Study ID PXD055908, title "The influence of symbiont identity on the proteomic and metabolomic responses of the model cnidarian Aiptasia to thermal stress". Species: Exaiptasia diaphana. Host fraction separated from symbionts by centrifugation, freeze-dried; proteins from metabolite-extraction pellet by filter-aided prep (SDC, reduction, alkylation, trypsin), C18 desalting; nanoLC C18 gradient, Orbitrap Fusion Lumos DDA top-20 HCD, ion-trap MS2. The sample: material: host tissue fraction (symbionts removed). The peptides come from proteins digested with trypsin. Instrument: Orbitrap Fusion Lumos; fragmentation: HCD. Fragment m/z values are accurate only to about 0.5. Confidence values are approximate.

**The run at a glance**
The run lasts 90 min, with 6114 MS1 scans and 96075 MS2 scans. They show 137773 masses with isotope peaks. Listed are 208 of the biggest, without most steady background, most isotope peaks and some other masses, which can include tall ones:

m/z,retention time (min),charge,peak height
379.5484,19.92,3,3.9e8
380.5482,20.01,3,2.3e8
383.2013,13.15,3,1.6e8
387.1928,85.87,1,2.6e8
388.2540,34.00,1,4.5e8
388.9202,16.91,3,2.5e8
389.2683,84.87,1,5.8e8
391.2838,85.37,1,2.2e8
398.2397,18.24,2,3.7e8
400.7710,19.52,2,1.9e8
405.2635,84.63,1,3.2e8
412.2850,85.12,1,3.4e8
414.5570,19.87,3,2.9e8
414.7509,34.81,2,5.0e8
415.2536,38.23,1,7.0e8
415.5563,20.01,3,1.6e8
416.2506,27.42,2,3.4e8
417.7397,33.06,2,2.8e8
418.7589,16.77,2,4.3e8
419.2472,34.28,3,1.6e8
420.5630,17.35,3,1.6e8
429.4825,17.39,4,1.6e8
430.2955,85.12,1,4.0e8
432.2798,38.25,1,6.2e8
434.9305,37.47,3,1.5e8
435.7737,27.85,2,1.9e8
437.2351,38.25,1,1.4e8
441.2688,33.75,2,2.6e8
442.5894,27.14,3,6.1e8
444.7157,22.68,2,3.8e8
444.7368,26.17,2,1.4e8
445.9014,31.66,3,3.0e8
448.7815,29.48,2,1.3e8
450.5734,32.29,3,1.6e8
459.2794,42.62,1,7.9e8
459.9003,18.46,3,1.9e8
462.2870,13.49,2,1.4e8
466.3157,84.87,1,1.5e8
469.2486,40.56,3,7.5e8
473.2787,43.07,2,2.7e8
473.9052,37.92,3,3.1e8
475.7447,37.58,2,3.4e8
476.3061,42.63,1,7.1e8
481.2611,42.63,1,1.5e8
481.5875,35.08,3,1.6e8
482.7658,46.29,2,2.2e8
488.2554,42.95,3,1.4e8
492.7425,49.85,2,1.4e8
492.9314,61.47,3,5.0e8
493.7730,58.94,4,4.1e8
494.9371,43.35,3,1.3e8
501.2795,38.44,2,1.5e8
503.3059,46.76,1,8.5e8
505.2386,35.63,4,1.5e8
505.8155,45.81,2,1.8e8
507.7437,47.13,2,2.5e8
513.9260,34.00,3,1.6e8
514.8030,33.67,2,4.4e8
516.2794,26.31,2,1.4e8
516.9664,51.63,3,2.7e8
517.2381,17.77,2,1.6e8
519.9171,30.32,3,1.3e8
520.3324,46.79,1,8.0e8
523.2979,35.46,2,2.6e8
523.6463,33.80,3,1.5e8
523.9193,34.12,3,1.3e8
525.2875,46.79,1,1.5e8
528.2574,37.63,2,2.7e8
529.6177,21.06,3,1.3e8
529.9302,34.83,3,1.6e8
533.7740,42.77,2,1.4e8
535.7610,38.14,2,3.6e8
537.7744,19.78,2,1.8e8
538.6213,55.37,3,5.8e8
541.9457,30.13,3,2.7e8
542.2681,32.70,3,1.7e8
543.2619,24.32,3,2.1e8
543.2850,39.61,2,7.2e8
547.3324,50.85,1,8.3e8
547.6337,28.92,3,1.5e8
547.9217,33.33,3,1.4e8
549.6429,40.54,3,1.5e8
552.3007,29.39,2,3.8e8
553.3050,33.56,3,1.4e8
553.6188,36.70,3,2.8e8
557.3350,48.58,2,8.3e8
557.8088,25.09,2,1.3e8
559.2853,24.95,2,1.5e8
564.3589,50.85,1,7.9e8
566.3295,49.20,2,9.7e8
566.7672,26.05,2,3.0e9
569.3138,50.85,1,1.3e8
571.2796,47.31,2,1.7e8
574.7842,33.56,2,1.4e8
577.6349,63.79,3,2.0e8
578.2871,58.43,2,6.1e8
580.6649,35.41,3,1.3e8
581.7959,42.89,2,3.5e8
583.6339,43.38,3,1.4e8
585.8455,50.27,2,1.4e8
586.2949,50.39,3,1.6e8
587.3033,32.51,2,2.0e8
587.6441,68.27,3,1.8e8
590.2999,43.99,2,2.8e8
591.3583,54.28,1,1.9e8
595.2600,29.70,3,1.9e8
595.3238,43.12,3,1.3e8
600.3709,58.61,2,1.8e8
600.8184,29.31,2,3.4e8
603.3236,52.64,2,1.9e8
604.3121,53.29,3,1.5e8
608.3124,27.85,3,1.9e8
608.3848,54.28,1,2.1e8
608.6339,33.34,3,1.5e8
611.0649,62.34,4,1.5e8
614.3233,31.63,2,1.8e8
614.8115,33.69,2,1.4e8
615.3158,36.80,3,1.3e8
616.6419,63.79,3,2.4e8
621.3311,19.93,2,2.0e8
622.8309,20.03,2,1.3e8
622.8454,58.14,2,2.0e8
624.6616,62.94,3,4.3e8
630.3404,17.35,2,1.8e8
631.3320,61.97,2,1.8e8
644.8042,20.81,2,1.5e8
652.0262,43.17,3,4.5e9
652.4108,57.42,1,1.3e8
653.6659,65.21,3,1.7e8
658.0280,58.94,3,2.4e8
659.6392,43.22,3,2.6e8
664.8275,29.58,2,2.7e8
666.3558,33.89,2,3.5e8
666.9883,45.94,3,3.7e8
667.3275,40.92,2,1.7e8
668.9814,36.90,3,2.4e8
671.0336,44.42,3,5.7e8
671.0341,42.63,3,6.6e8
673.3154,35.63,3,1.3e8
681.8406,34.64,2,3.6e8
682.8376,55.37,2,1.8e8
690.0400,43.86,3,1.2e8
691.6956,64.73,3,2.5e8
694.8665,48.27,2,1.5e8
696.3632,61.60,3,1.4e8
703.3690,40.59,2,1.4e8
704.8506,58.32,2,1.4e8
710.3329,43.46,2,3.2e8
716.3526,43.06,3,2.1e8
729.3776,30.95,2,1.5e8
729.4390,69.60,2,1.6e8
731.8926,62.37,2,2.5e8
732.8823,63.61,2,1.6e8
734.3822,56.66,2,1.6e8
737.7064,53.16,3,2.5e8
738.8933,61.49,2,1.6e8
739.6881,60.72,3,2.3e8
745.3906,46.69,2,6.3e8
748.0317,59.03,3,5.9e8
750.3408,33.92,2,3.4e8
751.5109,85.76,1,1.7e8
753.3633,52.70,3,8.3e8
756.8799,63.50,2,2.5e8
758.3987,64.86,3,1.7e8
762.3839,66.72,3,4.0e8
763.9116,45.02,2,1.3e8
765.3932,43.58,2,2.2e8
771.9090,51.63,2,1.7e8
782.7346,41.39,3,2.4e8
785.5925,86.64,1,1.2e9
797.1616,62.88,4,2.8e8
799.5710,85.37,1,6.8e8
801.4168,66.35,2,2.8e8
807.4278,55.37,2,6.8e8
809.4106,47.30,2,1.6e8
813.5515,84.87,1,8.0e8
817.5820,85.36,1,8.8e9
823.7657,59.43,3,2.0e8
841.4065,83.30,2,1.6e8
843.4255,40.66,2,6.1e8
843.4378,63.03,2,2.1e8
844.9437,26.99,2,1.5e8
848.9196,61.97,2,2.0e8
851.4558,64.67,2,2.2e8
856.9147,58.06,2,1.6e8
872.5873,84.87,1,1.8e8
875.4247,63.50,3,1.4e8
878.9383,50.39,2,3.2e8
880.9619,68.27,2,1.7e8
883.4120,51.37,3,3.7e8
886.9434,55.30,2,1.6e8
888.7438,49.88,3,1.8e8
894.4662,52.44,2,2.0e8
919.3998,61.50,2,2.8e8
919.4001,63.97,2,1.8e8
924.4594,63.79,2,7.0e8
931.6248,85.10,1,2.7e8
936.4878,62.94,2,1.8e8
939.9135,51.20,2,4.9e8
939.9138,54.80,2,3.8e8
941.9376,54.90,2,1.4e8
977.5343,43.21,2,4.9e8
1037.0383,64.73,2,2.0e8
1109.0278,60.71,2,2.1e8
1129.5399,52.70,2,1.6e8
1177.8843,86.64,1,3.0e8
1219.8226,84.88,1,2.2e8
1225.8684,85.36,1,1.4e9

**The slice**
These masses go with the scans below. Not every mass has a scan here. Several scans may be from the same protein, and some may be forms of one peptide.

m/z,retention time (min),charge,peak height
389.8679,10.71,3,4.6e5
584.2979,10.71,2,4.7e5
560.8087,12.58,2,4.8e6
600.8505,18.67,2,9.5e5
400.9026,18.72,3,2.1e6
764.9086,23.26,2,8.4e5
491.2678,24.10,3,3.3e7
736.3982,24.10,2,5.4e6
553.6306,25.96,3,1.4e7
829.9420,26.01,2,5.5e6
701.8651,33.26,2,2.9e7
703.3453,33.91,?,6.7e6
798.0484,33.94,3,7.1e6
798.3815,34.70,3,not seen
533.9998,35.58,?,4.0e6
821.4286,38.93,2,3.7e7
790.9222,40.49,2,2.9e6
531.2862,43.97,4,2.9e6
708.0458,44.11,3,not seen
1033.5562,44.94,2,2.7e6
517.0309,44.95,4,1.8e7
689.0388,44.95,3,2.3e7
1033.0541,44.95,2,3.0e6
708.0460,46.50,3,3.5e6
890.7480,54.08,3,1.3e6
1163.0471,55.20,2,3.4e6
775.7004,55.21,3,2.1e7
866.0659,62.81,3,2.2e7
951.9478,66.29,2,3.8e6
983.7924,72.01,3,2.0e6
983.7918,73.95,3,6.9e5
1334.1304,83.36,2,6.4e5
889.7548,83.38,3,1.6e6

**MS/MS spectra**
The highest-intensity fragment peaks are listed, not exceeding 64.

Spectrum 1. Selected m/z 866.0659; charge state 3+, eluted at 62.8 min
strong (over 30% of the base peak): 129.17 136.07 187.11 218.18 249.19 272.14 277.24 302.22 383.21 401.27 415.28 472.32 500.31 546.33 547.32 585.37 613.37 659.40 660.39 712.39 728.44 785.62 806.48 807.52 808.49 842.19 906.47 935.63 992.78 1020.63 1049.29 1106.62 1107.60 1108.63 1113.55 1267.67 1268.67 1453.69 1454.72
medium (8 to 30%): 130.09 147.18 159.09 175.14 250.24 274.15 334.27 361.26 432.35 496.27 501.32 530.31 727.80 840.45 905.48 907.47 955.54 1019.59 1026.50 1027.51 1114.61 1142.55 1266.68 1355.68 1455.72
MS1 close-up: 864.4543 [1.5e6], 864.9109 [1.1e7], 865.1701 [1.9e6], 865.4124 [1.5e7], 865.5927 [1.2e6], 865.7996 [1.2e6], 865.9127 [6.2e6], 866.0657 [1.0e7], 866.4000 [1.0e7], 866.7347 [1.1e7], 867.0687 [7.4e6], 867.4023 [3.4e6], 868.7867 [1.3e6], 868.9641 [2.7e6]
Top candidate: C[+39.9949]KEVIDWLDVNQSADKSEYDAK, 75%
Protein: Heat shock protein 70 (A0A913Y9W6), if the peptide is right
Fragment ions: 129.17 (y1-H2O), 136.07 (imm Y), 147.18 (y1), 159.09 (imm W), 218.18 (y2), 272.14 (b2), 383.21 (b3-H2O), 401.27 (b3), 496.27 (y4), 500.31 (b4), 501.32 (b4 isotope), 613.37 (b5), 712.39 (y6), 727.80 (y13++), 785.62 (y14++), 840.45 (y7), 842.19 (y15++), 955.54 (y8), 992.78 (y17++), 1026.50 (y9), 1049.29 (y18++), 1113.55 (y10), 1142.55 (b9), 1355.68 (y12 or b11)

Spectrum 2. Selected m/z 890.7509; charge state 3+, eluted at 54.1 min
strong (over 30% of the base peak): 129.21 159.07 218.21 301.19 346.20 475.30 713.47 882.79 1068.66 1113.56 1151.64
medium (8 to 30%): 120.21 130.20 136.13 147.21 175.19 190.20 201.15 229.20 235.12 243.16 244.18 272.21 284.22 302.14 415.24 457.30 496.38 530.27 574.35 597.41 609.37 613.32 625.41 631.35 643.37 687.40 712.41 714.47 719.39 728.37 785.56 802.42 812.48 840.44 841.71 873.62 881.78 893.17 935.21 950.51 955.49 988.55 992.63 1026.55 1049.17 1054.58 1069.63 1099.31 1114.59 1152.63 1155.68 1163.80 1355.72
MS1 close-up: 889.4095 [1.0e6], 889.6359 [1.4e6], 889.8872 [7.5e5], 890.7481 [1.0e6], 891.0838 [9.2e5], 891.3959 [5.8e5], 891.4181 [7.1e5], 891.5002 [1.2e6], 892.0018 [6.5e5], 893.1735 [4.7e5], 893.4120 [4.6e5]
Top candidate: [+57.0215]-C[+57.0215]KEVIDWLDVNQSADKSEYDAK, 70%
Protein: Heat shock protein 70 (A0A913Y9W6), if the peptide is right
Fragment ions: 129.21 (y1-H2O), 136.13 (imm Y), 147.21 (y1), 159.07 (imm W), 190.20 (a1), 218.21 (y2), 346.20 (b2), 457.30 (b3-H2O), 475.30 (b3), 496.38 (y4), 574.35 (b4), 625.41 (y5), 687.40 (b5), 712.41 (y6), 785.56 (y14++), 802.42 (b6), 840.44 (y7), 935.21 (y16++), 955.49 (y8), 988.55 (b7), 992.63 (y17++), 1026.55 (y9), 1049.17 (y18++), 1113.56 (y10), 1114.59 (y10 isotope), 1355.72 (y12)

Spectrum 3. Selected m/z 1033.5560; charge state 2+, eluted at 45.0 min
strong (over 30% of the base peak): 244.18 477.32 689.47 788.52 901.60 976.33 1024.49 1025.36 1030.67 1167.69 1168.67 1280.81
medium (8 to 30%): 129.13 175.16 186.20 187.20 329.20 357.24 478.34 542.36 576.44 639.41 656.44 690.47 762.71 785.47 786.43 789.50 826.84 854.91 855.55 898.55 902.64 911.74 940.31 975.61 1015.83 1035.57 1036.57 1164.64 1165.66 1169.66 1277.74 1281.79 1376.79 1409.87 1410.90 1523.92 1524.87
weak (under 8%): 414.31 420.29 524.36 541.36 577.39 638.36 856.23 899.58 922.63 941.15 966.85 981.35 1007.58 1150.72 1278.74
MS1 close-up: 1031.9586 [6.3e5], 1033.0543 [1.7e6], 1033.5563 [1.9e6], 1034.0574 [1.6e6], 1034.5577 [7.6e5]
Top candidate: DAGLGKNEIHEIVLVGGSTR as its M+1 isotope, 99%
Protein: Heat shock protein 70 (A0A913Y9W6)
Fragment ions: 175.16 (y1), 244.18 (b3), 329.20 (a4), 357.24 (b4), 414.31 (b5), 420.29 (y4), 477.32 (y5), 478.34 (y5 isotope), 524.36 (b6-H2O), 542.36 (b6), 576.44 (y6), 577.39 (y6 isotope), 638.36 (b7-H2O), 639.41 (b7-NH3), 656.44 (b7), 689.47 (y7), 690.47 (y7 isotope), 762.71 (y14++), 785.47 (b8), 786.43 (b8 isotope), 788.52 (y8), 789.50 (y8 isotope), 826.84 (y15++), 898.55 (b9), 899.58 (b9 isotope), 901.60 (y9), 902.64 (y9 isotope), 911.74 (y17++), 940.31 (y18++), 966.85 (y19-H2O++), 975.61 (y19++), 1007.58 (a10), 1024.49 (precursor-H2O++), 1030.67 (y10), 1035.57 (b10), 1036.57 (b10 isotope), 1150.72 (y11-NH3), 1164.64 (b11), 1165.66 (b11 isotope), 1167.69 (y11), 1168.67 (y11 isotope), 1277.74 (b12), 1278.74 (b12 isotope), 1280.81 (y12), 1281.79 (y12 isotope), 1376.79 (b13), 1409.87 (y13), 1410.90 (y13 isotope), 1523.92 (y14), 1524.87 (y14 isotope)

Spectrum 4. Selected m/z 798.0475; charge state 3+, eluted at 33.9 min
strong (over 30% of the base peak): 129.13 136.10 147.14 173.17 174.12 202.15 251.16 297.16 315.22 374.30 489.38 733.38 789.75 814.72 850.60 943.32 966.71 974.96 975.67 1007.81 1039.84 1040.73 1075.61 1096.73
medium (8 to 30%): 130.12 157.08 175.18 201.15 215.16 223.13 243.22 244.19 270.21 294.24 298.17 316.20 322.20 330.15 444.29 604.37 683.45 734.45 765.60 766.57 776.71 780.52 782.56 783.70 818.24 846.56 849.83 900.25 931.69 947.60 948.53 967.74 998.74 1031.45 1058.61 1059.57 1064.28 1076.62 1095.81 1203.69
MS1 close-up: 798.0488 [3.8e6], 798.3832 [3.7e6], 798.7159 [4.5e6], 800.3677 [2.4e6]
Top candidate: NSLESYAYNM[+15.9949]KQTIEDDKVK, 99%
Protein: Heat shock protein 70 (A0A913Y9W6)
Fragment ions: 129.13 (y1-H2O), 136.10 (imm Y), 147.14 (y1), 174.12 (a2), 202.15 (b2), 297.16 (b3-H2O), 315.22 (b3), 374.30 (y3), 444.29 (b4), 489.38 (y4), 604.37 (y5), 733.38 (y6), 734.45 (y6 isotope), 814.72 (y13++), 846.56 (y7), 849.83 (y14++), 931.69 (y15++), 947.60 (y8), 974.96 (y16++), 1039.84 (y17++), 1058.61 (y9-NH3), 1059.57 (y9-NH3 isotope), 1075.61 (y9), 1076.62 (y9 isotope), 1203.69 (y10)

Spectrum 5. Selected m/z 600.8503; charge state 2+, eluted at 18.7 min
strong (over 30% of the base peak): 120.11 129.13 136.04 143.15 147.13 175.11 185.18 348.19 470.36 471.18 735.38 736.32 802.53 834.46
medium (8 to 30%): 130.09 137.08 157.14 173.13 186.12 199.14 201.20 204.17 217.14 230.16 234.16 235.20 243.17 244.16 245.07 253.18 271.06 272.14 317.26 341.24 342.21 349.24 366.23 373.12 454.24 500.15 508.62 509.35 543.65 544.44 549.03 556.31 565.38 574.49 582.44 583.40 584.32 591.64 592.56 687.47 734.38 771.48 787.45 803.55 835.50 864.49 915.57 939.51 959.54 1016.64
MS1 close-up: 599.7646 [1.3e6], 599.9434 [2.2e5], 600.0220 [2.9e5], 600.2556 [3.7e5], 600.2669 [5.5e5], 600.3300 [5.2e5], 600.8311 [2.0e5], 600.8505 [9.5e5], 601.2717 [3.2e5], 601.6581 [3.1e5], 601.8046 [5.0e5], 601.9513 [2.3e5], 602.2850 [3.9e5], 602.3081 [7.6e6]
Top candidate: ALTKENNLLGK, 99%
Protein: Heat shock protein 70 (A0A913Y9W6)
Fragment ions: 129.13 (y1-H2O), 147.13 (y1), 157.14 (a2), 185.18 (b2), 204.17 (y2), 317.26 (y3), 565.38 (y10++), 771.48 (b7), 787.45 (y7), 915.57 (y8), 1016.64 (y9)

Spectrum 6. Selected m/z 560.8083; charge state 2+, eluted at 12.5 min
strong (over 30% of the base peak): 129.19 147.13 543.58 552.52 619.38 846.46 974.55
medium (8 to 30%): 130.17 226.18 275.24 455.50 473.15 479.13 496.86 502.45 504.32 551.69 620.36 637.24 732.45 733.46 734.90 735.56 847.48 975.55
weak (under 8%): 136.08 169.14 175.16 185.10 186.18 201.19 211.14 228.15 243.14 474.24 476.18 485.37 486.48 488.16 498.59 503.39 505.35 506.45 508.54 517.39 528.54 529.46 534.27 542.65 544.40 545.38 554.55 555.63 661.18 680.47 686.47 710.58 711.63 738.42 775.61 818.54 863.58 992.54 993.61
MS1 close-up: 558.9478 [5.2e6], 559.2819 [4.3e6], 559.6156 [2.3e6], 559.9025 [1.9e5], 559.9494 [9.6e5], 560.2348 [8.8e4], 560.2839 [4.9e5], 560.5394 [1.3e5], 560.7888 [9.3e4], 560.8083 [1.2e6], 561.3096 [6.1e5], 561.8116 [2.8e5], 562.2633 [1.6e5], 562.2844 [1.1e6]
Top candidate: ARFEDLNKK, 85%
Protein: Heat shock protein 70 (A0A913Y9W6)
Fragment ions: 129.19 (y1-H2O), 147.13 (y1), 211.14 (b2-NH3), 228.15 (b2), 275.24 (y2), 485.37 (y4-NH3), 502.45 (y4), 503.39 (y4 isotope), 504.32 (b4), 551.69 (precursor-H2O++), 619.38 (b5), 620.36 (b5 isotope), 732.45 (b6), 733.46 (b6 isotope), 846.46 (b7), 847.48 (b7 isotope), 974.55 (b8), 975.55 (b8 isotope)

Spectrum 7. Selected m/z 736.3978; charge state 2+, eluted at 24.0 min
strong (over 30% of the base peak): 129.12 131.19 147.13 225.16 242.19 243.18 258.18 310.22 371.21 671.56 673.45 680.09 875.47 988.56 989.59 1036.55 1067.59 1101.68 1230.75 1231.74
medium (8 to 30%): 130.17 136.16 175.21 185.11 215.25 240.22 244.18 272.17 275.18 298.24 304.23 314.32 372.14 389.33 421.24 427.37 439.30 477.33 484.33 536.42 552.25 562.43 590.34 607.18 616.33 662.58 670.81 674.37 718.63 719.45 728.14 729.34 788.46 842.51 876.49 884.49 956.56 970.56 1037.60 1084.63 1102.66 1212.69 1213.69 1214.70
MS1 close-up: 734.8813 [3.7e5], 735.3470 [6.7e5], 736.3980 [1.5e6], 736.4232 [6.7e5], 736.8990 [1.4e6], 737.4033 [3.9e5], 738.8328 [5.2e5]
Top candidate: IQEILSDHFNKK, 99%
Protein: Heat shock protein 70 (A0A913Y9W6)
Fragment ions: 129.12 (y1-H2O), 147.13 (y1), 225.16 (b2-NH3), 242.19 (b2), 258.18 (y2-NH3), 275.18 (y2), 371.21 (b3), 372.14 (b3 isotope), 389.33 (y3), 484.33 (b4), 536.42 (y4), 673.45 (y5), 674.37 (y5 isotope), 680.09 (y11++), 788.46 (y6), 875.47 (y7), 876.49 (y7 isotope), 970.56 (y8-H2O), 988.56 (y8), 989.59 (y8 isotope), 1084.63 (y9-NH3), 1101.68 (y9), 1102.66 (y9 isotope), 1212.69 (y10-H2O), 1230.75 (y10), 1231.74 (y10 isotope)

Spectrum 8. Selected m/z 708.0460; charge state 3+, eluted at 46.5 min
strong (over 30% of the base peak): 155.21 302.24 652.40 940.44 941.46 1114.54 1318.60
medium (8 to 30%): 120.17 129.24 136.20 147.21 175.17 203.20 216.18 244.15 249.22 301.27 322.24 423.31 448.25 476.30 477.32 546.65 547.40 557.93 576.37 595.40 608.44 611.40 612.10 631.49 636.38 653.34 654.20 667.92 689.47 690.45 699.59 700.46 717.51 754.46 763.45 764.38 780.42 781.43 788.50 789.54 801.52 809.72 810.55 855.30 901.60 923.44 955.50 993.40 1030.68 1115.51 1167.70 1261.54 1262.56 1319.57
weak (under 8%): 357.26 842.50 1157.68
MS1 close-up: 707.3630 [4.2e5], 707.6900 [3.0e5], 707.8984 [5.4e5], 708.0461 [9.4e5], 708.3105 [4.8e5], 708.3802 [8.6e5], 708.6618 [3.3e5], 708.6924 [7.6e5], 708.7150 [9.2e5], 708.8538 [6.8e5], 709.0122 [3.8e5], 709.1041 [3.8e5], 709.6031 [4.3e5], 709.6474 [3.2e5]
Top candidate: [+57.0215]-DAGLGKNEIHEIVLVGGSTR, 50%; or D[+57.0215]AGLGKNEIHEIVLVGGSTR, 15%
Protein: Heat shock protein 70 (A0A913Y9W6), if the peptide is right
Fragment ions for the leading candidate: 175.17 (y1), 216.18 (a2), 244.15 (b2), 301.27 (b3), 357.26 (b7++), 477.32 (y5), 576.37 (y6), 611.40 (b11++), 667.92 (b12++), 689.47 (y7), 690.45 (y7 isotope), 717.51 (b13++), 788.50 (y8), 789.54 (y8 isotope), 842.50 (b8), 855.30 (y16++), 901.60 (y9), 940.44 (y18++), 955.50 (b9), 1030.68 (y10), 1167.70 (y11)

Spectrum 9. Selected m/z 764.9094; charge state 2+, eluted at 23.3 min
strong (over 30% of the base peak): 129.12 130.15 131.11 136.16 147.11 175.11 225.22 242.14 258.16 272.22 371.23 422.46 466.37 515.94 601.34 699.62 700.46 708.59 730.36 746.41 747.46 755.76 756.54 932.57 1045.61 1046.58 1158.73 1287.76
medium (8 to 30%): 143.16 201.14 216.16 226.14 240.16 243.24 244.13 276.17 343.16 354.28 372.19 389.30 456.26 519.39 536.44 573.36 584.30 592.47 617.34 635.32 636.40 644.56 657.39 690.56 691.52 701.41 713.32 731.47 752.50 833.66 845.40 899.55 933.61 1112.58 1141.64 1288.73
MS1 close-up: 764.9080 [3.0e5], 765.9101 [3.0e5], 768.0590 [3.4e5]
Compared with scan 7, this peptide measures about 57.02 Da heavier. Recurring here: that scan's b2, b3, y1, y3 and y4. Shifted by that mass: scan 7's y5 to 730.36, y6 to 845.40, y7 to 932.57, y8 to 1045.61, y9 to 1158.73.
Top candidate: IQEILSDH[+57.0215]FNKK, 75%
Protein: Heat shock protein 70 (A0A913Y9W6), if the peptide is right
Fragment ions: 129.12 (y1-H2O), 147.11 (y1), 225.22 (b2-NH3), 242.14 (b2), 343.16 (a3), 354.28 (b3-NH3), 371.23 (b3), 372.19 (b3 isotope), 389.30 (y3), 456.26 (a4), 466.37 (b4-H2O), 519.39 (y4-NH3), 536.44 (y4), 644.56 (y10++), 708.59 (y11++), 713.32 (y5-NH3), 730.36 (y5), 731.47 (y5 isotope), 755.76 (precursor-H2O++), 845.40 (y6), 932.57 (y7), 933.61 (y7 isotope), 1045.61 (y8), 1046.58 (y8 isotope), 1112.58 (a9), 1141.64 (y9-NH3), 1158.73 (y9), 1287.76 (y10), 1288.73 (y10 isotope)

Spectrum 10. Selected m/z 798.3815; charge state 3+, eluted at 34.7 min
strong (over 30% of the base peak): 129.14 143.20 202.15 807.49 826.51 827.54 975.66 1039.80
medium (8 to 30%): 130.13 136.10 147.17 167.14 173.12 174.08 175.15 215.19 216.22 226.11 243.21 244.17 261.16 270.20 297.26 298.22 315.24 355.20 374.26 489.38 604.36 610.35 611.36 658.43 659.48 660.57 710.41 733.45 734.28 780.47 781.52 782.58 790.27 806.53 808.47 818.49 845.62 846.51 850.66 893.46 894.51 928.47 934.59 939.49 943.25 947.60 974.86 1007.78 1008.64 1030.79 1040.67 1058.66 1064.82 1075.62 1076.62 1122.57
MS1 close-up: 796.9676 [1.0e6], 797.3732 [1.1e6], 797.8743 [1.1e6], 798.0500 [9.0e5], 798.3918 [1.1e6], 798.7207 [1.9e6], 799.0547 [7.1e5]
Top candidate: NSLESYAYNM[+15.9949]KQTIEDDKVK as its M+1 isotope, 95%
Protein: Heat shock protein 70 (A0A913Y9W6)
Fragment ions: 129.14 (y1-H2O), 136.10 (imm Y), 147.17 (y1), 174.08 (a2), 202.15 (b2), 297.26 (b3-H2O), 315.24 (b3), 374.26 (y3), 489.38 (y4), 604.36 (y5), 659.48 (b11++), 733.45 (y6), 928.47 (b8), 947.60 (y8), 1039.80 (y17++), 1058.66 (y9-NH3), 1075.62 (y9), 1076.62 (y9 isotope)

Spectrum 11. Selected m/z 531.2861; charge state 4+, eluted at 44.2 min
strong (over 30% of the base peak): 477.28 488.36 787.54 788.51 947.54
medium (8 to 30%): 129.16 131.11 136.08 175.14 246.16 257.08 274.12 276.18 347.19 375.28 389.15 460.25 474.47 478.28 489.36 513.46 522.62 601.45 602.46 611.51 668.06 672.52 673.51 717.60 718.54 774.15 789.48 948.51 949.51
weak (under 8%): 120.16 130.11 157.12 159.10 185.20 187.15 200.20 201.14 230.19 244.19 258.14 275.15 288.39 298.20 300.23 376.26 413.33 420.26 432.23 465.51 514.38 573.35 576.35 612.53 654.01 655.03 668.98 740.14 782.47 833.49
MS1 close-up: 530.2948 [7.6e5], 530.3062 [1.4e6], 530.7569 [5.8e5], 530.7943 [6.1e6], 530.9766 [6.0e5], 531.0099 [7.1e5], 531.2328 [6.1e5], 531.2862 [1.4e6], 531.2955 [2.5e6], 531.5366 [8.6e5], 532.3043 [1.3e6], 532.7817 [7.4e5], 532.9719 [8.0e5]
Top candidate: DAGLGKNEIH[+57.0215]EIVLVGGSTR, 45%; or [+57.0215]-DAGLGKNEIHEIVLVGGSTR, 15%; or DAGLGKNEIHE[+57.0215]IVLVGGSTR, 5%
Protein: Heat shock protein 70 (A0A913Y9W6), if the peptide is right
Fragment ions for the leading candidate: 157.12 (y1-H2O), 159.10 (a2), 175.14 (y1), 187.15 (b2), 244.19 (b3), 276.18 (y2), 420.26 (y4), 460.25 (y5-NH3), 477.28 (y5), 478.28 (y5 isotope), 576.35 (y6), 611.51 (b11++), 668.06 (b12++), 717.60 (b13++), 774.15 (b14++)

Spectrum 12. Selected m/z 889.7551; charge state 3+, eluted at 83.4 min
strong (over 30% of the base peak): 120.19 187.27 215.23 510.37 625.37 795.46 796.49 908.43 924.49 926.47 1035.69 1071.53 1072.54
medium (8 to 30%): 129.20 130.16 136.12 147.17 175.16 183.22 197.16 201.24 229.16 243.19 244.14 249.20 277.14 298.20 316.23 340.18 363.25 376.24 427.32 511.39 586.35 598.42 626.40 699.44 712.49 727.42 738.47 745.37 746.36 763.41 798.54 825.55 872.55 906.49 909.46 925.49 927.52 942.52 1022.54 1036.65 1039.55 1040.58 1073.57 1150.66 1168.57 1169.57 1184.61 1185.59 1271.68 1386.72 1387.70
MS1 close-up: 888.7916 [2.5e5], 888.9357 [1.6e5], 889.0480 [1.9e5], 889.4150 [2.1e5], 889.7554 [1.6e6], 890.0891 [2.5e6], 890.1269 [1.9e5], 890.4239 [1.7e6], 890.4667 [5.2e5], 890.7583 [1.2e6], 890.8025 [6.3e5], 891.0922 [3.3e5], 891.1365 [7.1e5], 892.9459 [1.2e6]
Top candidate: TLSSSSEAYIEIDSLFEGIDFSEK, 99%
Protein: Heat shock protein 70 (A0A913Y9W6)
Fragment ions: 120.19 (imm F), 129.20 (y1-H2O), 136.12 (imm Y), 147.17 (y1), 187.27 (a2), 197.16 (b2-H2O), 215.23 (b2), 363.25 (y3), 510.37 (y4), 511.39 (y4 isotope), 625.37 (y5), 626.40 (y5 isotope), 738.47 (y6), 745.37 (b8-H2O), 763.41 (b8), 795.46 (y7), 796.49 (y7 isotope), 872.55 (b16++), 906.49 (y8-H2O), 908.43 (b9-H2O), 909.46 (b9-H2O isotope), 924.49 (y8), 925.49 (y8 isotope), 926.47 (b9), 927.52 (b9 isotope), 1039.55 (b10), 1040.58 (b10 isotope), 1071.53 (y9), 1072.54 (y9 isotope), 1150.66 (b11-H2O), 1168.57 (b11), 1169.57 (b11 isotope), 1184.61 (y10), 1271.68 (y11), 1386.72 (y12), 1387.70 (y12 isotope)

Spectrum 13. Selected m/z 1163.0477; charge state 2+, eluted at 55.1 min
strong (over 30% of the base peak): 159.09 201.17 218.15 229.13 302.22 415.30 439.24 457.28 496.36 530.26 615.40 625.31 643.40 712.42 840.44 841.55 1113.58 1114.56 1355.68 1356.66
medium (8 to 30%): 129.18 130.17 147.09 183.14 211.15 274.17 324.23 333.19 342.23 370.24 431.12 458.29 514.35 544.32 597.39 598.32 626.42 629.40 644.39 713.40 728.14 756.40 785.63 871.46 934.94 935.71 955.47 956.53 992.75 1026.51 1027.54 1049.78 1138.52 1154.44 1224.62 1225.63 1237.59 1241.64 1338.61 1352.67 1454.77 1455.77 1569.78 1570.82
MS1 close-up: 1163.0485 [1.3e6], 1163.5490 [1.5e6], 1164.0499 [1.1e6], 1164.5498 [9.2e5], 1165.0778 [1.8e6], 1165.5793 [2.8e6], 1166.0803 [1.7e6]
Top candidate: EVIDWLDVNQSADKSEYDAK, 99%
Protein: Heat shock protein 70 (A0A913Y9W6)
Fragment ions: 129.18 (y1-H2O), 147.09 (y1), 159.09 (imm W), 201.17 (a2), 211.15 (b2-H2O), 218.15 (y2), 229.13 (b2), 324.23 (b3-H2O), 333.19 (y3), 342.23 (b3), 439.24 (b4-H2O), 457.28 (b4), 458.29 (b4 isotope), 496.36 (y4), 615.40 (a5), 625.31 (y5), 626.42 (y5 isotope), 643.40 (b5), 644.39 (b5 isotope), 712.42 (y6), 713.40 (y6 isotope), 728.14 (y13++), 756.40 (b6), 785.63 (y14++), 840.44 (y7), 841.55 (y7 isotope), 871.46 (b7), 934.94 (y16++), 955.47 (y8), 956.53 (y8 isotope), 992.75 (y17++), 1026.51 (y9), 1027.54 (y9 isotope), 1113.58 (y10), 1114.56 (y10 isotope), 1224.62 (y11-NH3), 1225.63 (y11-NH3 isotope), 1241.64 (y11), 1338.61 (y12-NH3), 1352.67 (b12-H2O), 1355.68 (y12), 1356.66 (y12 isotope), 1454.77 (y13), 1455.77 (y13 isotope), 1569.78 (y14), 1570.82 (y14 isotope)

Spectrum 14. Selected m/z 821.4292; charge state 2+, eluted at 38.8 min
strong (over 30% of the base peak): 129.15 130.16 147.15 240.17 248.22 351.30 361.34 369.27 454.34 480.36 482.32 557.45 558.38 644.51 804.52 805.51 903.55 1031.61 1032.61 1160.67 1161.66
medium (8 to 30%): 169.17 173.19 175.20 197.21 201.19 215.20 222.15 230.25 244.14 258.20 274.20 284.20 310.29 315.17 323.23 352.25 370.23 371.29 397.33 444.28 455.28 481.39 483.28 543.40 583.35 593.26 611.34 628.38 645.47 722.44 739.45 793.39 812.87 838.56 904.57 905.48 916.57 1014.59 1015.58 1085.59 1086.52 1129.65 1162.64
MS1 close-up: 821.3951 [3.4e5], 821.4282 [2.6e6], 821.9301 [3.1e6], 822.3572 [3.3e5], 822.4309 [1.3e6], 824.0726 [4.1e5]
Top candidate: [-17.0265]-QKEIEQVC[+57.0215]SPVITK, 99%
Protein: Heat shock protein 70 (A0A913Y9W6)
Fragment ions: 129.15 (y1-H2O), 147.15 (y1), 222.15 (b2-H2O), 230.25 (y2-H2O), 240.17 (b2), 248.22 (y2), 351.30 (b3-H2O), 361.34 (y3), 369.27 (b3), 370.23 (b3 isotope), 454.34 (a4), 482.32 (b4), 483.28 (b4 isotope), 543.40 (b9++), 557.45 (y5), 558.38 (y5 isotope), 583.35 (a5), 593.26 (b5-H2O), 611.34 (b5), 644.51 (y6), 645.47 (y6 isotope), 722.44 (b6-NH3), 739.45 (b6), 804.52 (y7), 805.51 (y7 isotope), 838.56 (b7), 903.55 (y8), 904.57 (y8 isotope), 1014.59 (y9-NH3), 1015.58 (y9-NH3 isotope), 1031.61 (y9), 1032.61 (y9 isotope), 1085.59 (b9), 1160.67 (y10), 1161.66 (y10 isotope)

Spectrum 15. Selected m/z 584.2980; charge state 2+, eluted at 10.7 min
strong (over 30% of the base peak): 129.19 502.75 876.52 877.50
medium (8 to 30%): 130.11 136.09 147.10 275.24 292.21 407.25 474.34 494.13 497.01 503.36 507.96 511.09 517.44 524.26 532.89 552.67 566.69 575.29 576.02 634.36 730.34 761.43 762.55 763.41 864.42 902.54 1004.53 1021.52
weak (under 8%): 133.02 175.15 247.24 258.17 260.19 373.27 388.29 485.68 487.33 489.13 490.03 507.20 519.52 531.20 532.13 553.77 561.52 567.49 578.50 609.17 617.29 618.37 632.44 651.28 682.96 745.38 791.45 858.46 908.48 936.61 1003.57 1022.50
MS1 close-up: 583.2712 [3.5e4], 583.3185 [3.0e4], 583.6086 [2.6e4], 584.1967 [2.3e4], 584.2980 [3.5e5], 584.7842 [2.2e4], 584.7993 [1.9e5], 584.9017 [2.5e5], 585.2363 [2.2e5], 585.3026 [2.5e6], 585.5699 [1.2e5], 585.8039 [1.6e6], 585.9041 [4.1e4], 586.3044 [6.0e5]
Top candidate: YKDEDEKIK, 99%
Protein: Heat shock protein 70 (A0A913Y9W6)
Fragment ions: 129.19 (y1-H2O), 147.10 (y1), 260.19 (y2), 275.24 (b2-NH3), 292.21 (b2), 388.29 (y3), 407.25 (b3), 502.75 (y8++), 517.44 (y4), 575.29 (precursor-H2O++), 632.44 (y5), 634.36 (b5-NH3), 651.28 (b5), 761.43 (y6), 858.46 (y7-H2O), 876.52 (y7), 877.50 (y7 isotope), 908.48 (b7), 1003.57 (b8-H2O), 1004.53 (y8), 1021.52 (b8), 1022.50 (b8 isotope)

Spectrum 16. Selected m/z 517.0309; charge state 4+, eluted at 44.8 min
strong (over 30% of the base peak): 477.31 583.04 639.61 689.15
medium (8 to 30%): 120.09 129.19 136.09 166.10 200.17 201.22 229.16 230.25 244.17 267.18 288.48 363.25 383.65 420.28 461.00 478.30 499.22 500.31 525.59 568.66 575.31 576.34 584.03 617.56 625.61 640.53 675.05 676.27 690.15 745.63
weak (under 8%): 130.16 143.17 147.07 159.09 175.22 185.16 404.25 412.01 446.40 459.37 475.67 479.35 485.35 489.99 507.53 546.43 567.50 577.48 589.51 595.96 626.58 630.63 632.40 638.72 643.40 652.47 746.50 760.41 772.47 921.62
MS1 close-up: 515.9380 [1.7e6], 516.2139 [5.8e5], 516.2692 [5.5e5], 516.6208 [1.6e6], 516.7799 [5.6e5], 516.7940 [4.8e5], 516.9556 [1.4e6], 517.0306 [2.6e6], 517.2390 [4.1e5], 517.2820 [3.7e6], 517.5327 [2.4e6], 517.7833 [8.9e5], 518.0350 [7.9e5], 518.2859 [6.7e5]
Top candidate: DAGLGKNEIHEIVLVGGSTR, 99%
Protein: Heat shock protein 70 (A0A913Y9W6)
Fragment ions: 159.09 (a2), 175.22 (y1), 244.17 (b3), 363.25 (y3), 420.28 (y4), 459.37 (y5-H2O), 477.31 (y5), 478.30 (y5 isotope), 568.66 (b17+++), 576.34 (y6), 577.48 (y6 isotope), 583.04 (b11++), 639.61 (b12++), 689.15 (b13++), 745.63 (b14++)

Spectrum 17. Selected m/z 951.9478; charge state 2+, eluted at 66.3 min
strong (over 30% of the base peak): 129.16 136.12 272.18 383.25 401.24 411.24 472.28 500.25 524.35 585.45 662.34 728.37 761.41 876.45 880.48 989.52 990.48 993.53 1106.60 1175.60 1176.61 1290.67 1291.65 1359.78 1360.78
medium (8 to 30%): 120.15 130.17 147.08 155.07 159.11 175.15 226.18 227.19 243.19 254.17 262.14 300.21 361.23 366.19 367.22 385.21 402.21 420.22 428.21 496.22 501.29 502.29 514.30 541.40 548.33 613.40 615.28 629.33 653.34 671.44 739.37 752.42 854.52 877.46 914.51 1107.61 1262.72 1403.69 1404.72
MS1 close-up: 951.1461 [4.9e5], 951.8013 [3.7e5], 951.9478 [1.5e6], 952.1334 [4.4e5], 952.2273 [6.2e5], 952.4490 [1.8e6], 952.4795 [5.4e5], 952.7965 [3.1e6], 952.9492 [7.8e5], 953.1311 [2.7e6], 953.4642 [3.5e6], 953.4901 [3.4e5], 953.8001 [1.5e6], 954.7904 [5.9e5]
Top candidate: C[+39.9949]KEVIDWLDVNQSADK, 90%
Protein: Heat shock protein 70 (A0A913Y9W6)
Fragment ions: 129.16 (y1-H2O), 147.08 (y1), 159.11 (imm W), 254.17 (b2-H2O), 262.14 (y2), 272.18 (b2), 383.25 (b3-H2O), 401.24 (b3), 420.22 (y4), 472.28 (a4), 500.25 (b4), 501.29 (b4 isotope), 514.30 (b8++), 548.33 (y5), 613.40 (b5), 662.34 (y6), 728.37 (b6), 761.41 (y7), 876.45 (y8), 877.46 (y8 isotope), 880.48 (y15++), 914.51 (b7), 989.52 (y9), 990.48 (y9 isotope), 1175.60 (y10), 1176.61 (y10 isotope), 1290.67 (y11), 1291.65 (y11 isotope), 1403.69 (y12), 1404.72 (y12 isotope)

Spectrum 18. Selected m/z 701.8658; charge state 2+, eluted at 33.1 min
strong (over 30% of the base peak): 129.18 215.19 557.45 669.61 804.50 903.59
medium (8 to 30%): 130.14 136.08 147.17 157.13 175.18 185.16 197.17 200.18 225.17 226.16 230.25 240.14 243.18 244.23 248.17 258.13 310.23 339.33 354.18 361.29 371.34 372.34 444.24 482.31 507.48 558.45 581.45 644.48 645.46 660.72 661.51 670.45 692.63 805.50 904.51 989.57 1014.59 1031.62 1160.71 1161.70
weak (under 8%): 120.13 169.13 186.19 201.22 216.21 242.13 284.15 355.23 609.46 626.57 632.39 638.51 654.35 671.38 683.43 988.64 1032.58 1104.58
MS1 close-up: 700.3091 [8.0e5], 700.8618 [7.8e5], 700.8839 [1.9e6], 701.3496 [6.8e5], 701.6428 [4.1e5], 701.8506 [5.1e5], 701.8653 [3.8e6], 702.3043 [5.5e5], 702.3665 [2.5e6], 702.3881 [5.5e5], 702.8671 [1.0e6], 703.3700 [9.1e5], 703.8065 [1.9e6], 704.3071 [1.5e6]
Relative to scan 14, this peptide measures about 239.13 Da lighter. Shared peaks include that scan's y2, y3, y5, y6, y7, y8, y9 and y10. Moved by the same mass: scan 14's b4 to 243.18 (b2 here).
Top candidate: EIEQVC[+57.0215]SPVITK, 99%
Protein: Heat shock protein 70 (A0A913Y9W6)
Fragment ions: 129.18 (y1-H2O), 147.17 (y1), 215.19 (a2), 225.17 (b2-H2O), 230.25 (y2-H2O), 243.18 (b2), 248.17 (y2), 354.18 (b3-H2O), 361.29 (y3), 482.31 (b4-H2O), 557.45 (y5), 558.45 (y5 isotope), 581.45 (b5-H2O), 626.57 (y6-H2O), 644.48 (y6), 645.46 (y6 isotope), 804.50 (y7), 805.50 (y7 isotope), 903.59 (y8), 904.51 (y8 isotope), 1014.59 (y9-NH3 or a9), 1031.62 (y9), 1032.58 (y9 isotope), 1160.71 (y10), 1161.70 (y10 isotope)

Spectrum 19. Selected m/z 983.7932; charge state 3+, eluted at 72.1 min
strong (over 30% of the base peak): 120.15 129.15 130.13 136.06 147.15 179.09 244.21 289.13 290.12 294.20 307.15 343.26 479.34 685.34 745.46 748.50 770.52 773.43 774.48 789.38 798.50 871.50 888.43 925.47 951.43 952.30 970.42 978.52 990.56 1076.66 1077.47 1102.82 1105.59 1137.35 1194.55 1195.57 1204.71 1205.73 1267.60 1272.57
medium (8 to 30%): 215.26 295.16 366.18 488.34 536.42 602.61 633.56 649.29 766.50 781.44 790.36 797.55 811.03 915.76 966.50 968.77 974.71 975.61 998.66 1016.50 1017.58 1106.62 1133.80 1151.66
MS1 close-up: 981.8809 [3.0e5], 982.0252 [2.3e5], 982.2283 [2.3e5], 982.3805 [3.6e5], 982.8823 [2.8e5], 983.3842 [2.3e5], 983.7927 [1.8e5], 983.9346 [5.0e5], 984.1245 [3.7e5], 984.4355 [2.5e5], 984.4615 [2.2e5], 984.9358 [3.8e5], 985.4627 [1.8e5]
Top candidate: STSGNTHLGGEDFDNNVVDH[+57.0215]FIELFK, 40%
Protein: Heat shock protein 70 (A0A913Y9W6), if the peptide is right
Fragment ions: 120.15 (imm F), 129.15 (y1-H2O), 147.15 (y1), 294.20 (y2), 343.26 (b7++), 536.42 (y4), 649.29 (y5), 685.34 (b7), 766.50 (y12++), 781.44 (b8-NH3), 798.50 (b8), 990.56 (y7), 1076.66 (y18++), 1077.47 (b20++), 1105.59 (y8), 1106.62 (y8 isotope), 1204.71 (y9), 1205.73 (y9 isotope)

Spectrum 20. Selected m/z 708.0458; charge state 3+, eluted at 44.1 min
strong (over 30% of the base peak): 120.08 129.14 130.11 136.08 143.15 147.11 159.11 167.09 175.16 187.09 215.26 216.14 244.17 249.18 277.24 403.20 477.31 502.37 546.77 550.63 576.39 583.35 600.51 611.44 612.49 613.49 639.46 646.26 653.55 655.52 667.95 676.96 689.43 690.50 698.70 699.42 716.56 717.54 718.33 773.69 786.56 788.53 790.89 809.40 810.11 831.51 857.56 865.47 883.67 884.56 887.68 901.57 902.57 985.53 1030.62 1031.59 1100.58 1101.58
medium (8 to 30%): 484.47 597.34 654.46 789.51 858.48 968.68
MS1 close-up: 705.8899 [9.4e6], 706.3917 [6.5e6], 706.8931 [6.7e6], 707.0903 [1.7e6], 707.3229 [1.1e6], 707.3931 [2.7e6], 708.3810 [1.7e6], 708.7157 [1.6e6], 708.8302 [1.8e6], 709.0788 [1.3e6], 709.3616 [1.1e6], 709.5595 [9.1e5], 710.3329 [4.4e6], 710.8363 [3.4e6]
Compared with scan 16, this peptide measures about 57.02 Da heavier. The peaks in common include that scan's b3, y1, y5 and y6. Moved by the same mass, divided by the ion's charge: that scan's b11++ to 611.44, b12++ to 667.95, b13++ to 717.54.
Top candidate: DAGLGKNEIH[+57.0215]EIVLVGGSTR, 85%
Protein: Heat shock protein 70 (A0A913Y9W6)
Fragment ions: 159.11 (a2), 175.16 (y1), 187.09 (b2), 216.14 (a3), 244.17 (b3), 477.31 (y5), 546.77 (b10++), 576.39 (y6), 611.44 (b11++), 667.95 (b12++), 689.43 (y7), 717.54 (b13++), 788.53 (y8), 789.51 (y8 isotope), 790.89 (y14++), 883.67 (y16++), 901.57 (y9), 902.57 (y9 isotope), 968.68 (y18++), 1030.62 (y10), 1031.59 (y10 isotope)

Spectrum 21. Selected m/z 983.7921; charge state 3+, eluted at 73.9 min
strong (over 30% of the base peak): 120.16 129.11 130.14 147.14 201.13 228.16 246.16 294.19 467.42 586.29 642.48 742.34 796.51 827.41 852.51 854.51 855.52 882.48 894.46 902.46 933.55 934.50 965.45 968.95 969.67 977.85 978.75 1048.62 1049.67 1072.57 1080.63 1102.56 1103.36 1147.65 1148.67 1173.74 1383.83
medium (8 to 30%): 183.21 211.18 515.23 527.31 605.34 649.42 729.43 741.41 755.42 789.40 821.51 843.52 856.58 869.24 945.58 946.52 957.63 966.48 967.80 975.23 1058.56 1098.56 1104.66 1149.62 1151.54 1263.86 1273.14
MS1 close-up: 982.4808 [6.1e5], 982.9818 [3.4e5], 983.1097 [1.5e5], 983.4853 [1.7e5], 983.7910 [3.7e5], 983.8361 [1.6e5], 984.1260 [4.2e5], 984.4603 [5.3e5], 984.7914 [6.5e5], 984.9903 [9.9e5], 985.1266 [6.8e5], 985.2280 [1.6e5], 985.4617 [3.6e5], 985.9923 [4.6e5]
Top candidate: no confident match

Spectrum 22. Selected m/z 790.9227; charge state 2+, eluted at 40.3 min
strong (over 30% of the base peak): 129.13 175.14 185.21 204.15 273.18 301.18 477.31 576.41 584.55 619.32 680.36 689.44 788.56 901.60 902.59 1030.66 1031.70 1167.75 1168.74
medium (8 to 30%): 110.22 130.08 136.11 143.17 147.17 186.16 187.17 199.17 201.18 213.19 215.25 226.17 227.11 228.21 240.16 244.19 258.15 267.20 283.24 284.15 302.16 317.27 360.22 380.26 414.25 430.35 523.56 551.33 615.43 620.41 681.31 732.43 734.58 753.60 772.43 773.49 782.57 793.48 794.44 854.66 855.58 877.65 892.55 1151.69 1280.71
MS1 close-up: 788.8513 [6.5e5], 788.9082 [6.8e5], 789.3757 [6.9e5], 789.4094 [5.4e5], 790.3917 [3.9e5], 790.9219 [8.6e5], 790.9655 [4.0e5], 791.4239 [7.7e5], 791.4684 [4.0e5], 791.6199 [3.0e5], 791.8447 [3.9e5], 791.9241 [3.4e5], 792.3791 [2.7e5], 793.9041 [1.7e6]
Top candidate: [+57.0215]-NEIHEIVLVGGSTR, 40%; or NE[+57.0215]IHEIVLVGGSTR, 25%
Protein: Heat shock protein 70 (A0A913Y9W6), if the peptide is right
Fragment ions for the leading candidate: 110.22 (imm H), 175.14 (y1), 258.15 (y2-H2O), 273.18 (a2), 283.24 (b2-H2O), 284.15 (b2-NH3), 301.18 (b2), 414.25 (b3), 477.31 (y5), 551.33 (b4), 576.41 (y6), 584.55 (y11++), 680.36 (b5), 681.31 (b5 isotope), 689.44 (y7), 788.56 (y8), 793.48 (b6), 892.55 (b7), 901.60 (y9), 902.59 (y9 isotope), 1030.66 (y10), 1031.70 (y10 isotope), 1167.75 (y11), 1168.74 (y11 isotope), 1280.71 (y12)

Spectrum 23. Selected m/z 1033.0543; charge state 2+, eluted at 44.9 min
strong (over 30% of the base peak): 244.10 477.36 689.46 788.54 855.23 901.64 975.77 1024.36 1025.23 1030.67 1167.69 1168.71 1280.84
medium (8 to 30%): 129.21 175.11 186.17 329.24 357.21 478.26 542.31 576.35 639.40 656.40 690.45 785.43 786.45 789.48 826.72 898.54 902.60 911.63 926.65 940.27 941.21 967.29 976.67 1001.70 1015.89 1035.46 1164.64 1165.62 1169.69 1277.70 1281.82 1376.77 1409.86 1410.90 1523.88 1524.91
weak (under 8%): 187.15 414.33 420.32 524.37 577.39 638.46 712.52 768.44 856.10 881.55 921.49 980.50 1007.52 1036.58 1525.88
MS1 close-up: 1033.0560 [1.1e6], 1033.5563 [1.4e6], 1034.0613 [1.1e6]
Same neutral mass as scan 16, in a different charge state and at about the same time. Shared peaks include scan 16's b3, y1, y4, y5 and y6.
Top candidate: DAGLGKNEIHEIVLVGGSTR, 99%
Protein: Heat shock protein 70 (A0A913Y9W6)
Fragment ions: 175.11 (y1), 187.15 (b2), 244.10 (b3), 329.24 (a4), 357.21 (b4), 414.33 (b5), 420.32 (y4), 477.36 (y5), 478.26 (y5 isotope), 524.37 (b6-H2O), 542.31 (b6), 576.35 (y6), 577.39 (y6 isotope), 638.46 (b7-H2O), 639.40 (b7-NH3), 656.40 (b7), 689.46 (y7), 690.45 (y7 isotope), 768.44 (b8-NH3), 785.43 (b8), 786.45 (b8 isotope), 788.54 (y8), 789.48 (y8 isotope), 826.72 (y15++), 855.23 (y16++), 881.55 (b9-NH3), 898.54 (b9), 901.64 (y9), 902.60 (y9 isotope), 911.63 (y17++), 940.27 (y18++), 975.77 (y19++), 1007.52 (a10), 1024.36 (precursor-H2O++), 1030.67 (y10), 1035.46 (b10), 1036.58 (b10 isotope), 1164.64 (b11), 1165.62 (b11 isotope), 1167.69 (y11), 1168.71 (y11 isotope), 1277.70 (b12), 1280.84 (y12), 1281.82 (y12 isotope), 1376.77 (b13), 1409.86 (y13), 1410.90 (y13 isotope), 1523.88 (y14), 1524.91 (y14 isotope)

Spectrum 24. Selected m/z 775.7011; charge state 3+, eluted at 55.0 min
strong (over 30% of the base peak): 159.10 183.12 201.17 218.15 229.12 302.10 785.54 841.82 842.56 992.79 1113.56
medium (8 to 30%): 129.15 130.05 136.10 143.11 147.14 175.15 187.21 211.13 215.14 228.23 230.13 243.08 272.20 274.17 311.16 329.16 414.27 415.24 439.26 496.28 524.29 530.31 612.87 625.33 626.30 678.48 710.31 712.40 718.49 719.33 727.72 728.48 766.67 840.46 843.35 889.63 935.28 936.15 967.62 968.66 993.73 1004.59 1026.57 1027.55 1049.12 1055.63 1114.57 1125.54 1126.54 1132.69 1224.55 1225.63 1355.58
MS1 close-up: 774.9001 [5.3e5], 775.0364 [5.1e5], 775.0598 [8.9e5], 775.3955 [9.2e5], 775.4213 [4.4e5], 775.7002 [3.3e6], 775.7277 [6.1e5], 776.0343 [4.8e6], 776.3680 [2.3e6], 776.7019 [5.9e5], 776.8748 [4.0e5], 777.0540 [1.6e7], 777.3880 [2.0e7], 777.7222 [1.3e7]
Same neutral mass as scan 13, at another charge and at about the same time. The peaks in common include that scan's y6, y7, y9, y10, y12, y14++, y16++ and y17++.
Top candidate: EVIDWLDVNQSADKSEYDAK, 99%
Protein: Heat shock protein 70 (A0A913Y9W6)
Fragment ions: 129.15 (y1-H2O), 136.10 (imm Y), 147.14 (y1), 159.10 (imm W), 201.17 (a2), 211.13 (b2-H2O), 218.15 (y2), 229.12 (b2), 439.26 (b4-H2O), 496.28 (y4), 625.33 (y5), 678.48 (y12++), 712.40 (y6), 785.54 (y14++), 840.46 (y7), 841.82 (y15++), 935.28 (y16++), 992.79 (y17++), 1026.57 (y9), 1049.12 (y18++), 1113.56 (y10), 1114.57 (y10 isotope), 1224.55 (y11-NH3), 1355.58 (y12)

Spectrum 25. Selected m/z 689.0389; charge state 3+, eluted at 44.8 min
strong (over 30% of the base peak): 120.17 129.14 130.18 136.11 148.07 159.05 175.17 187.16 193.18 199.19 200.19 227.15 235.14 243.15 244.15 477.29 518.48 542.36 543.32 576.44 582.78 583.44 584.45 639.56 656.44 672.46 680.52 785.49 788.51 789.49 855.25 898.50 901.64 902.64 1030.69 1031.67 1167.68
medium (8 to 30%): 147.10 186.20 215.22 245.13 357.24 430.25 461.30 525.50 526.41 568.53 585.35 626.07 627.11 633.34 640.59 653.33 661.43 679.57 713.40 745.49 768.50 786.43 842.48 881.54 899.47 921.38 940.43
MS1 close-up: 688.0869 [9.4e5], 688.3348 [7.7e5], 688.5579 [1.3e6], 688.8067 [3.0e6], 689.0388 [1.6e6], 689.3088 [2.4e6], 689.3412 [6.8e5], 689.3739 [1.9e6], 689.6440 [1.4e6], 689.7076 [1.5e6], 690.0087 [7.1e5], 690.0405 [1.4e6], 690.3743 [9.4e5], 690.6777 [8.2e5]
The same neutral mass as scan 16, in a different charge state and at about the same time. Recurring here: scan 16's b3, b11++, b12++, b14++, b17+++, y1, y5 and y6.
Top candidate: DAGLGKNEIHEIVLVGGSTR, 99%
Protein: Heat shock protein 70 (A0A913Y9W6)
Fragment ions: 175.17 (y1), 187.16 (b2), 244.15 (b3), 357.24 (b4), 477.29 (y5), 518.48 (b10++), 542.36 (b6), 568.53 (b17+++), 576.44 (y6), 582.78 (b11++), 627.11 (y18+++), 639.56 (b12++), 656.44 (b7), 745.49 (b14++), 768.50 (b8-NH3), 785.49 (b8), 786.43 (b8 isotope), 788.51 (y8), 789.49 (y8 isotope), 855.25 (y16++), 881.54 (b9-NH3), 898.50 (b9), 899.47 (b9 isotope), 901.64 (y9), 902.64 (y9 isotope), 940.43 (y18++), 1030.69 (y10), 1031.67 (y10 isotope), 1167.68 (y11)

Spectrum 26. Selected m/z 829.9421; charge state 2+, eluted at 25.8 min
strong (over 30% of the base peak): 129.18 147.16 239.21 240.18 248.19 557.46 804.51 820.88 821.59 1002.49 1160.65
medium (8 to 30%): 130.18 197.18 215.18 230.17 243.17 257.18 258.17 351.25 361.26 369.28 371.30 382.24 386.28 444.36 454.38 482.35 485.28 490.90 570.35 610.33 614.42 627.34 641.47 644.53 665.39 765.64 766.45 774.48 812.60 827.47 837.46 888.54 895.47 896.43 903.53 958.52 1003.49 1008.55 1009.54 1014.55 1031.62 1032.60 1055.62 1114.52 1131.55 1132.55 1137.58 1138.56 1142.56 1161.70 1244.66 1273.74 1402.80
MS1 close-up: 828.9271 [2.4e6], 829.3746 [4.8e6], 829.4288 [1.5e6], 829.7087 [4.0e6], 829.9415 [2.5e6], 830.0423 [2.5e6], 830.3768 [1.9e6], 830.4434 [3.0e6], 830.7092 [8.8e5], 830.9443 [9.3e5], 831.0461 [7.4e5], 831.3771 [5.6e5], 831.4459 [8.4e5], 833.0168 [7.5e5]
Against scan 14, this peptide measures about 17.03 Da heavier. The peaks in common include scan 14's y2, y3, y5, y6, y7, y8, y9 and y10. Moved by the same mass: scan 14's b2 to 257.18, b3 to 386.28.
Top candidate: QKEIEQVC[+57.0215]SPVITK, 99%
Protein: Heat shock protein 70 (A0A913Y9W6)
Fragment ions: 129.18 (y1-H2O), 147.16 (y1), 230.17 (y2-H2O), 239.21 (b2-H2O), 240.18 (b2-NH3), 248.19 (y2), 257.18 (b2), 361.26 (y3), 369.28 (b3-NH3), 386.28 (b3), 482.35 (b4-NH3), 557.46 (y5), 610.33 (b5-H2O), 644.53 (y6), 804.51 (y7), 820.88 (precursor-H2O++), 827.47 (a7), 837.46 (b7-H2O), 903.53 (y8), 1014.55 (y9-NH3), 1031.62 (y9), 1032.60 (y9 isotope), 1160.65 (y10), 1161.70 (y10 isotope), 1273.74 (y11), 1402.80 (y12)

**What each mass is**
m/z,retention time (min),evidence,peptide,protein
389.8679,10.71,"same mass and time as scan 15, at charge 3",YKDEDEKIK,Heat shock protein 70 (A0A913Y9W6)
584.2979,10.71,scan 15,YKDEDEKIK,Heat shock protein 70 (A0A913Y9W6)
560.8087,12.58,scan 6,ARFEDLNKK,Heat shock protein 70 (A0A913Y9W6)
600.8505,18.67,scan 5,ALTKENNLLGK,Heat shock protein 70 (A0A913Y9W6)
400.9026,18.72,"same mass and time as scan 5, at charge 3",ALTKENNLLGK,Heat shock protein 70 (A0A913Y9W6)
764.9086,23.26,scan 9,IQEILSDH[+57.0215]FNKK (uncertain),"Heat shock protein 70 (A0A913Y9W6), if the peptide is right"
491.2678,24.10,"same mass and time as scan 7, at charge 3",IQEILSDHFNKK,Heat shock protein 70 (A0A913Y9W6)
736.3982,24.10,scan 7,IQEILSDHFNKK,Heat shock protein 70 (A0A913Y9W6)
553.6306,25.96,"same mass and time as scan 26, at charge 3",QKEIEQVC[+57.0215]SPVITK,Heat shock protein 70 (A0A913Y9W6)
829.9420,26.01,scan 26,QKEIEQVC[+57.0215]SPVITK,Heat shock protein 70 (A0A913Y9W6)
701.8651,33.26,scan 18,EIEQVC[+57.0215]SPVITK,Heat shock protein 70 (A0A913Y9W6)
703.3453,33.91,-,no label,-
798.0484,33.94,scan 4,NSLESYAYNM[+15.9949]KQTIEDDKVK,Heat shock protein 70 (A0A913Y9W6)
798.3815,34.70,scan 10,NSLESYAYNM[+15.9949]KQTIEDDKVK as its M+1 isotope,Heat shock protein 70 (A0A913Y9W6)
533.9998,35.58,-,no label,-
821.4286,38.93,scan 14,[-17.0265]-QKEIEQVC[+57.0215]SPVITK,Heat shock protein 70 (A0A913Y9W6)
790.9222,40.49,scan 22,[+57.0215]-NEIHEIVLVGGSTR (only a guess),"Heat shock protein 70 (A0A913Y9W6), if the peptide is right"
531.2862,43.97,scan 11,DAGLGKNEIH[+57.0215]EIVLVGGSTR (only a guess),"Heat shock protein 70 (A0A913Y9W6), if the peptide is right"
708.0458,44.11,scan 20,DAGLGKNEIH[+57.0215]EIVLVGGSTR,Heat shock protein 70 (A0A913Y9W6)
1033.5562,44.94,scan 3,DAGLGKNEIHEIVLVGGSTR as its M+1 isotope,Heat shock protein 70 (A0A913Y9W6)
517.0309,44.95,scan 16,DAGLGKNEIHEIVLVGGSTR,Heat shock protein 70 (A0A913Y9W6)
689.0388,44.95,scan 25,DAGLGKNEIHEIVLVGGSTR,Heat shock protein 70 (A0A913Y9W6)
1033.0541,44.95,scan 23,DAGLGKNEIHEIVLVGGSTR,Heat shock protein 70 (A0A913Y9W6)
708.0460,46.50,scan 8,[+57.0215]-DAGLGKNEIHEIVLVGGSTR (uncertain),"Heat shock protein 70 (A0A913Y9W6), if the peptide is right"
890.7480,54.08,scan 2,[+57.0215]-C[+57.0215]KEVIDWLDVNQSADKSEYDAK (uncertain),"Heat shock protein 70 (A0A913Y9W6), if the peptide is right"
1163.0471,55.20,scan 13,EVIDWLDVNQSADKSEYDAK,Heat shock protein 70 (A0A913Y9W6)
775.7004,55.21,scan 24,EVIDWLDVNQSADKSEYDAK,Heat shock protein 70 (A0A913Y9W6)
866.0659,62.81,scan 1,C[+39.9949]KEVIDWLDVNQSADKSEYDAK (uncertain),"Heat shock protein 70 (A0A913Y9W6), if the peptide is right"
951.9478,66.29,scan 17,C[+39.9949]KEVIDWLDVNQSADK,Heat shock protein 70 (A0A913Y9W6)
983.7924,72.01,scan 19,STSGNTHLGGEDFDNNVVDH[+57.0215]FIELFK (only a guess),"Heat shock protein 70 (A0A913Y9W6), if the peptide is right"
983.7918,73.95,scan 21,no label,-
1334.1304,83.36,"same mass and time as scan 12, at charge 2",TLSSSSEAYIEIDSLFEGIDFSEK,Heat shock protein 70 (A0A913Y9W6)
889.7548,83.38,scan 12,TLSSSSEAYIEIDSLFEGIDFSEK,Heat shock protein 70 (A0A913Y9W6)

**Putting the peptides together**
- Scans 3, 4, 5, 6, 7, 10, 12, 13, 14, 15, 16, 17, 18, 20, 23, 24, 25 and 26: 11 peptides of Heat shock protein 70 (A0A913Y9W6). These scans cover residues 273-296, 300-308, 323-342, 346-357, 448-458, 525-533, 540-559 and 574-609 of its 649 residues. Scans 1, 2, 8, 9, 11, 19 and 22 may belong here too.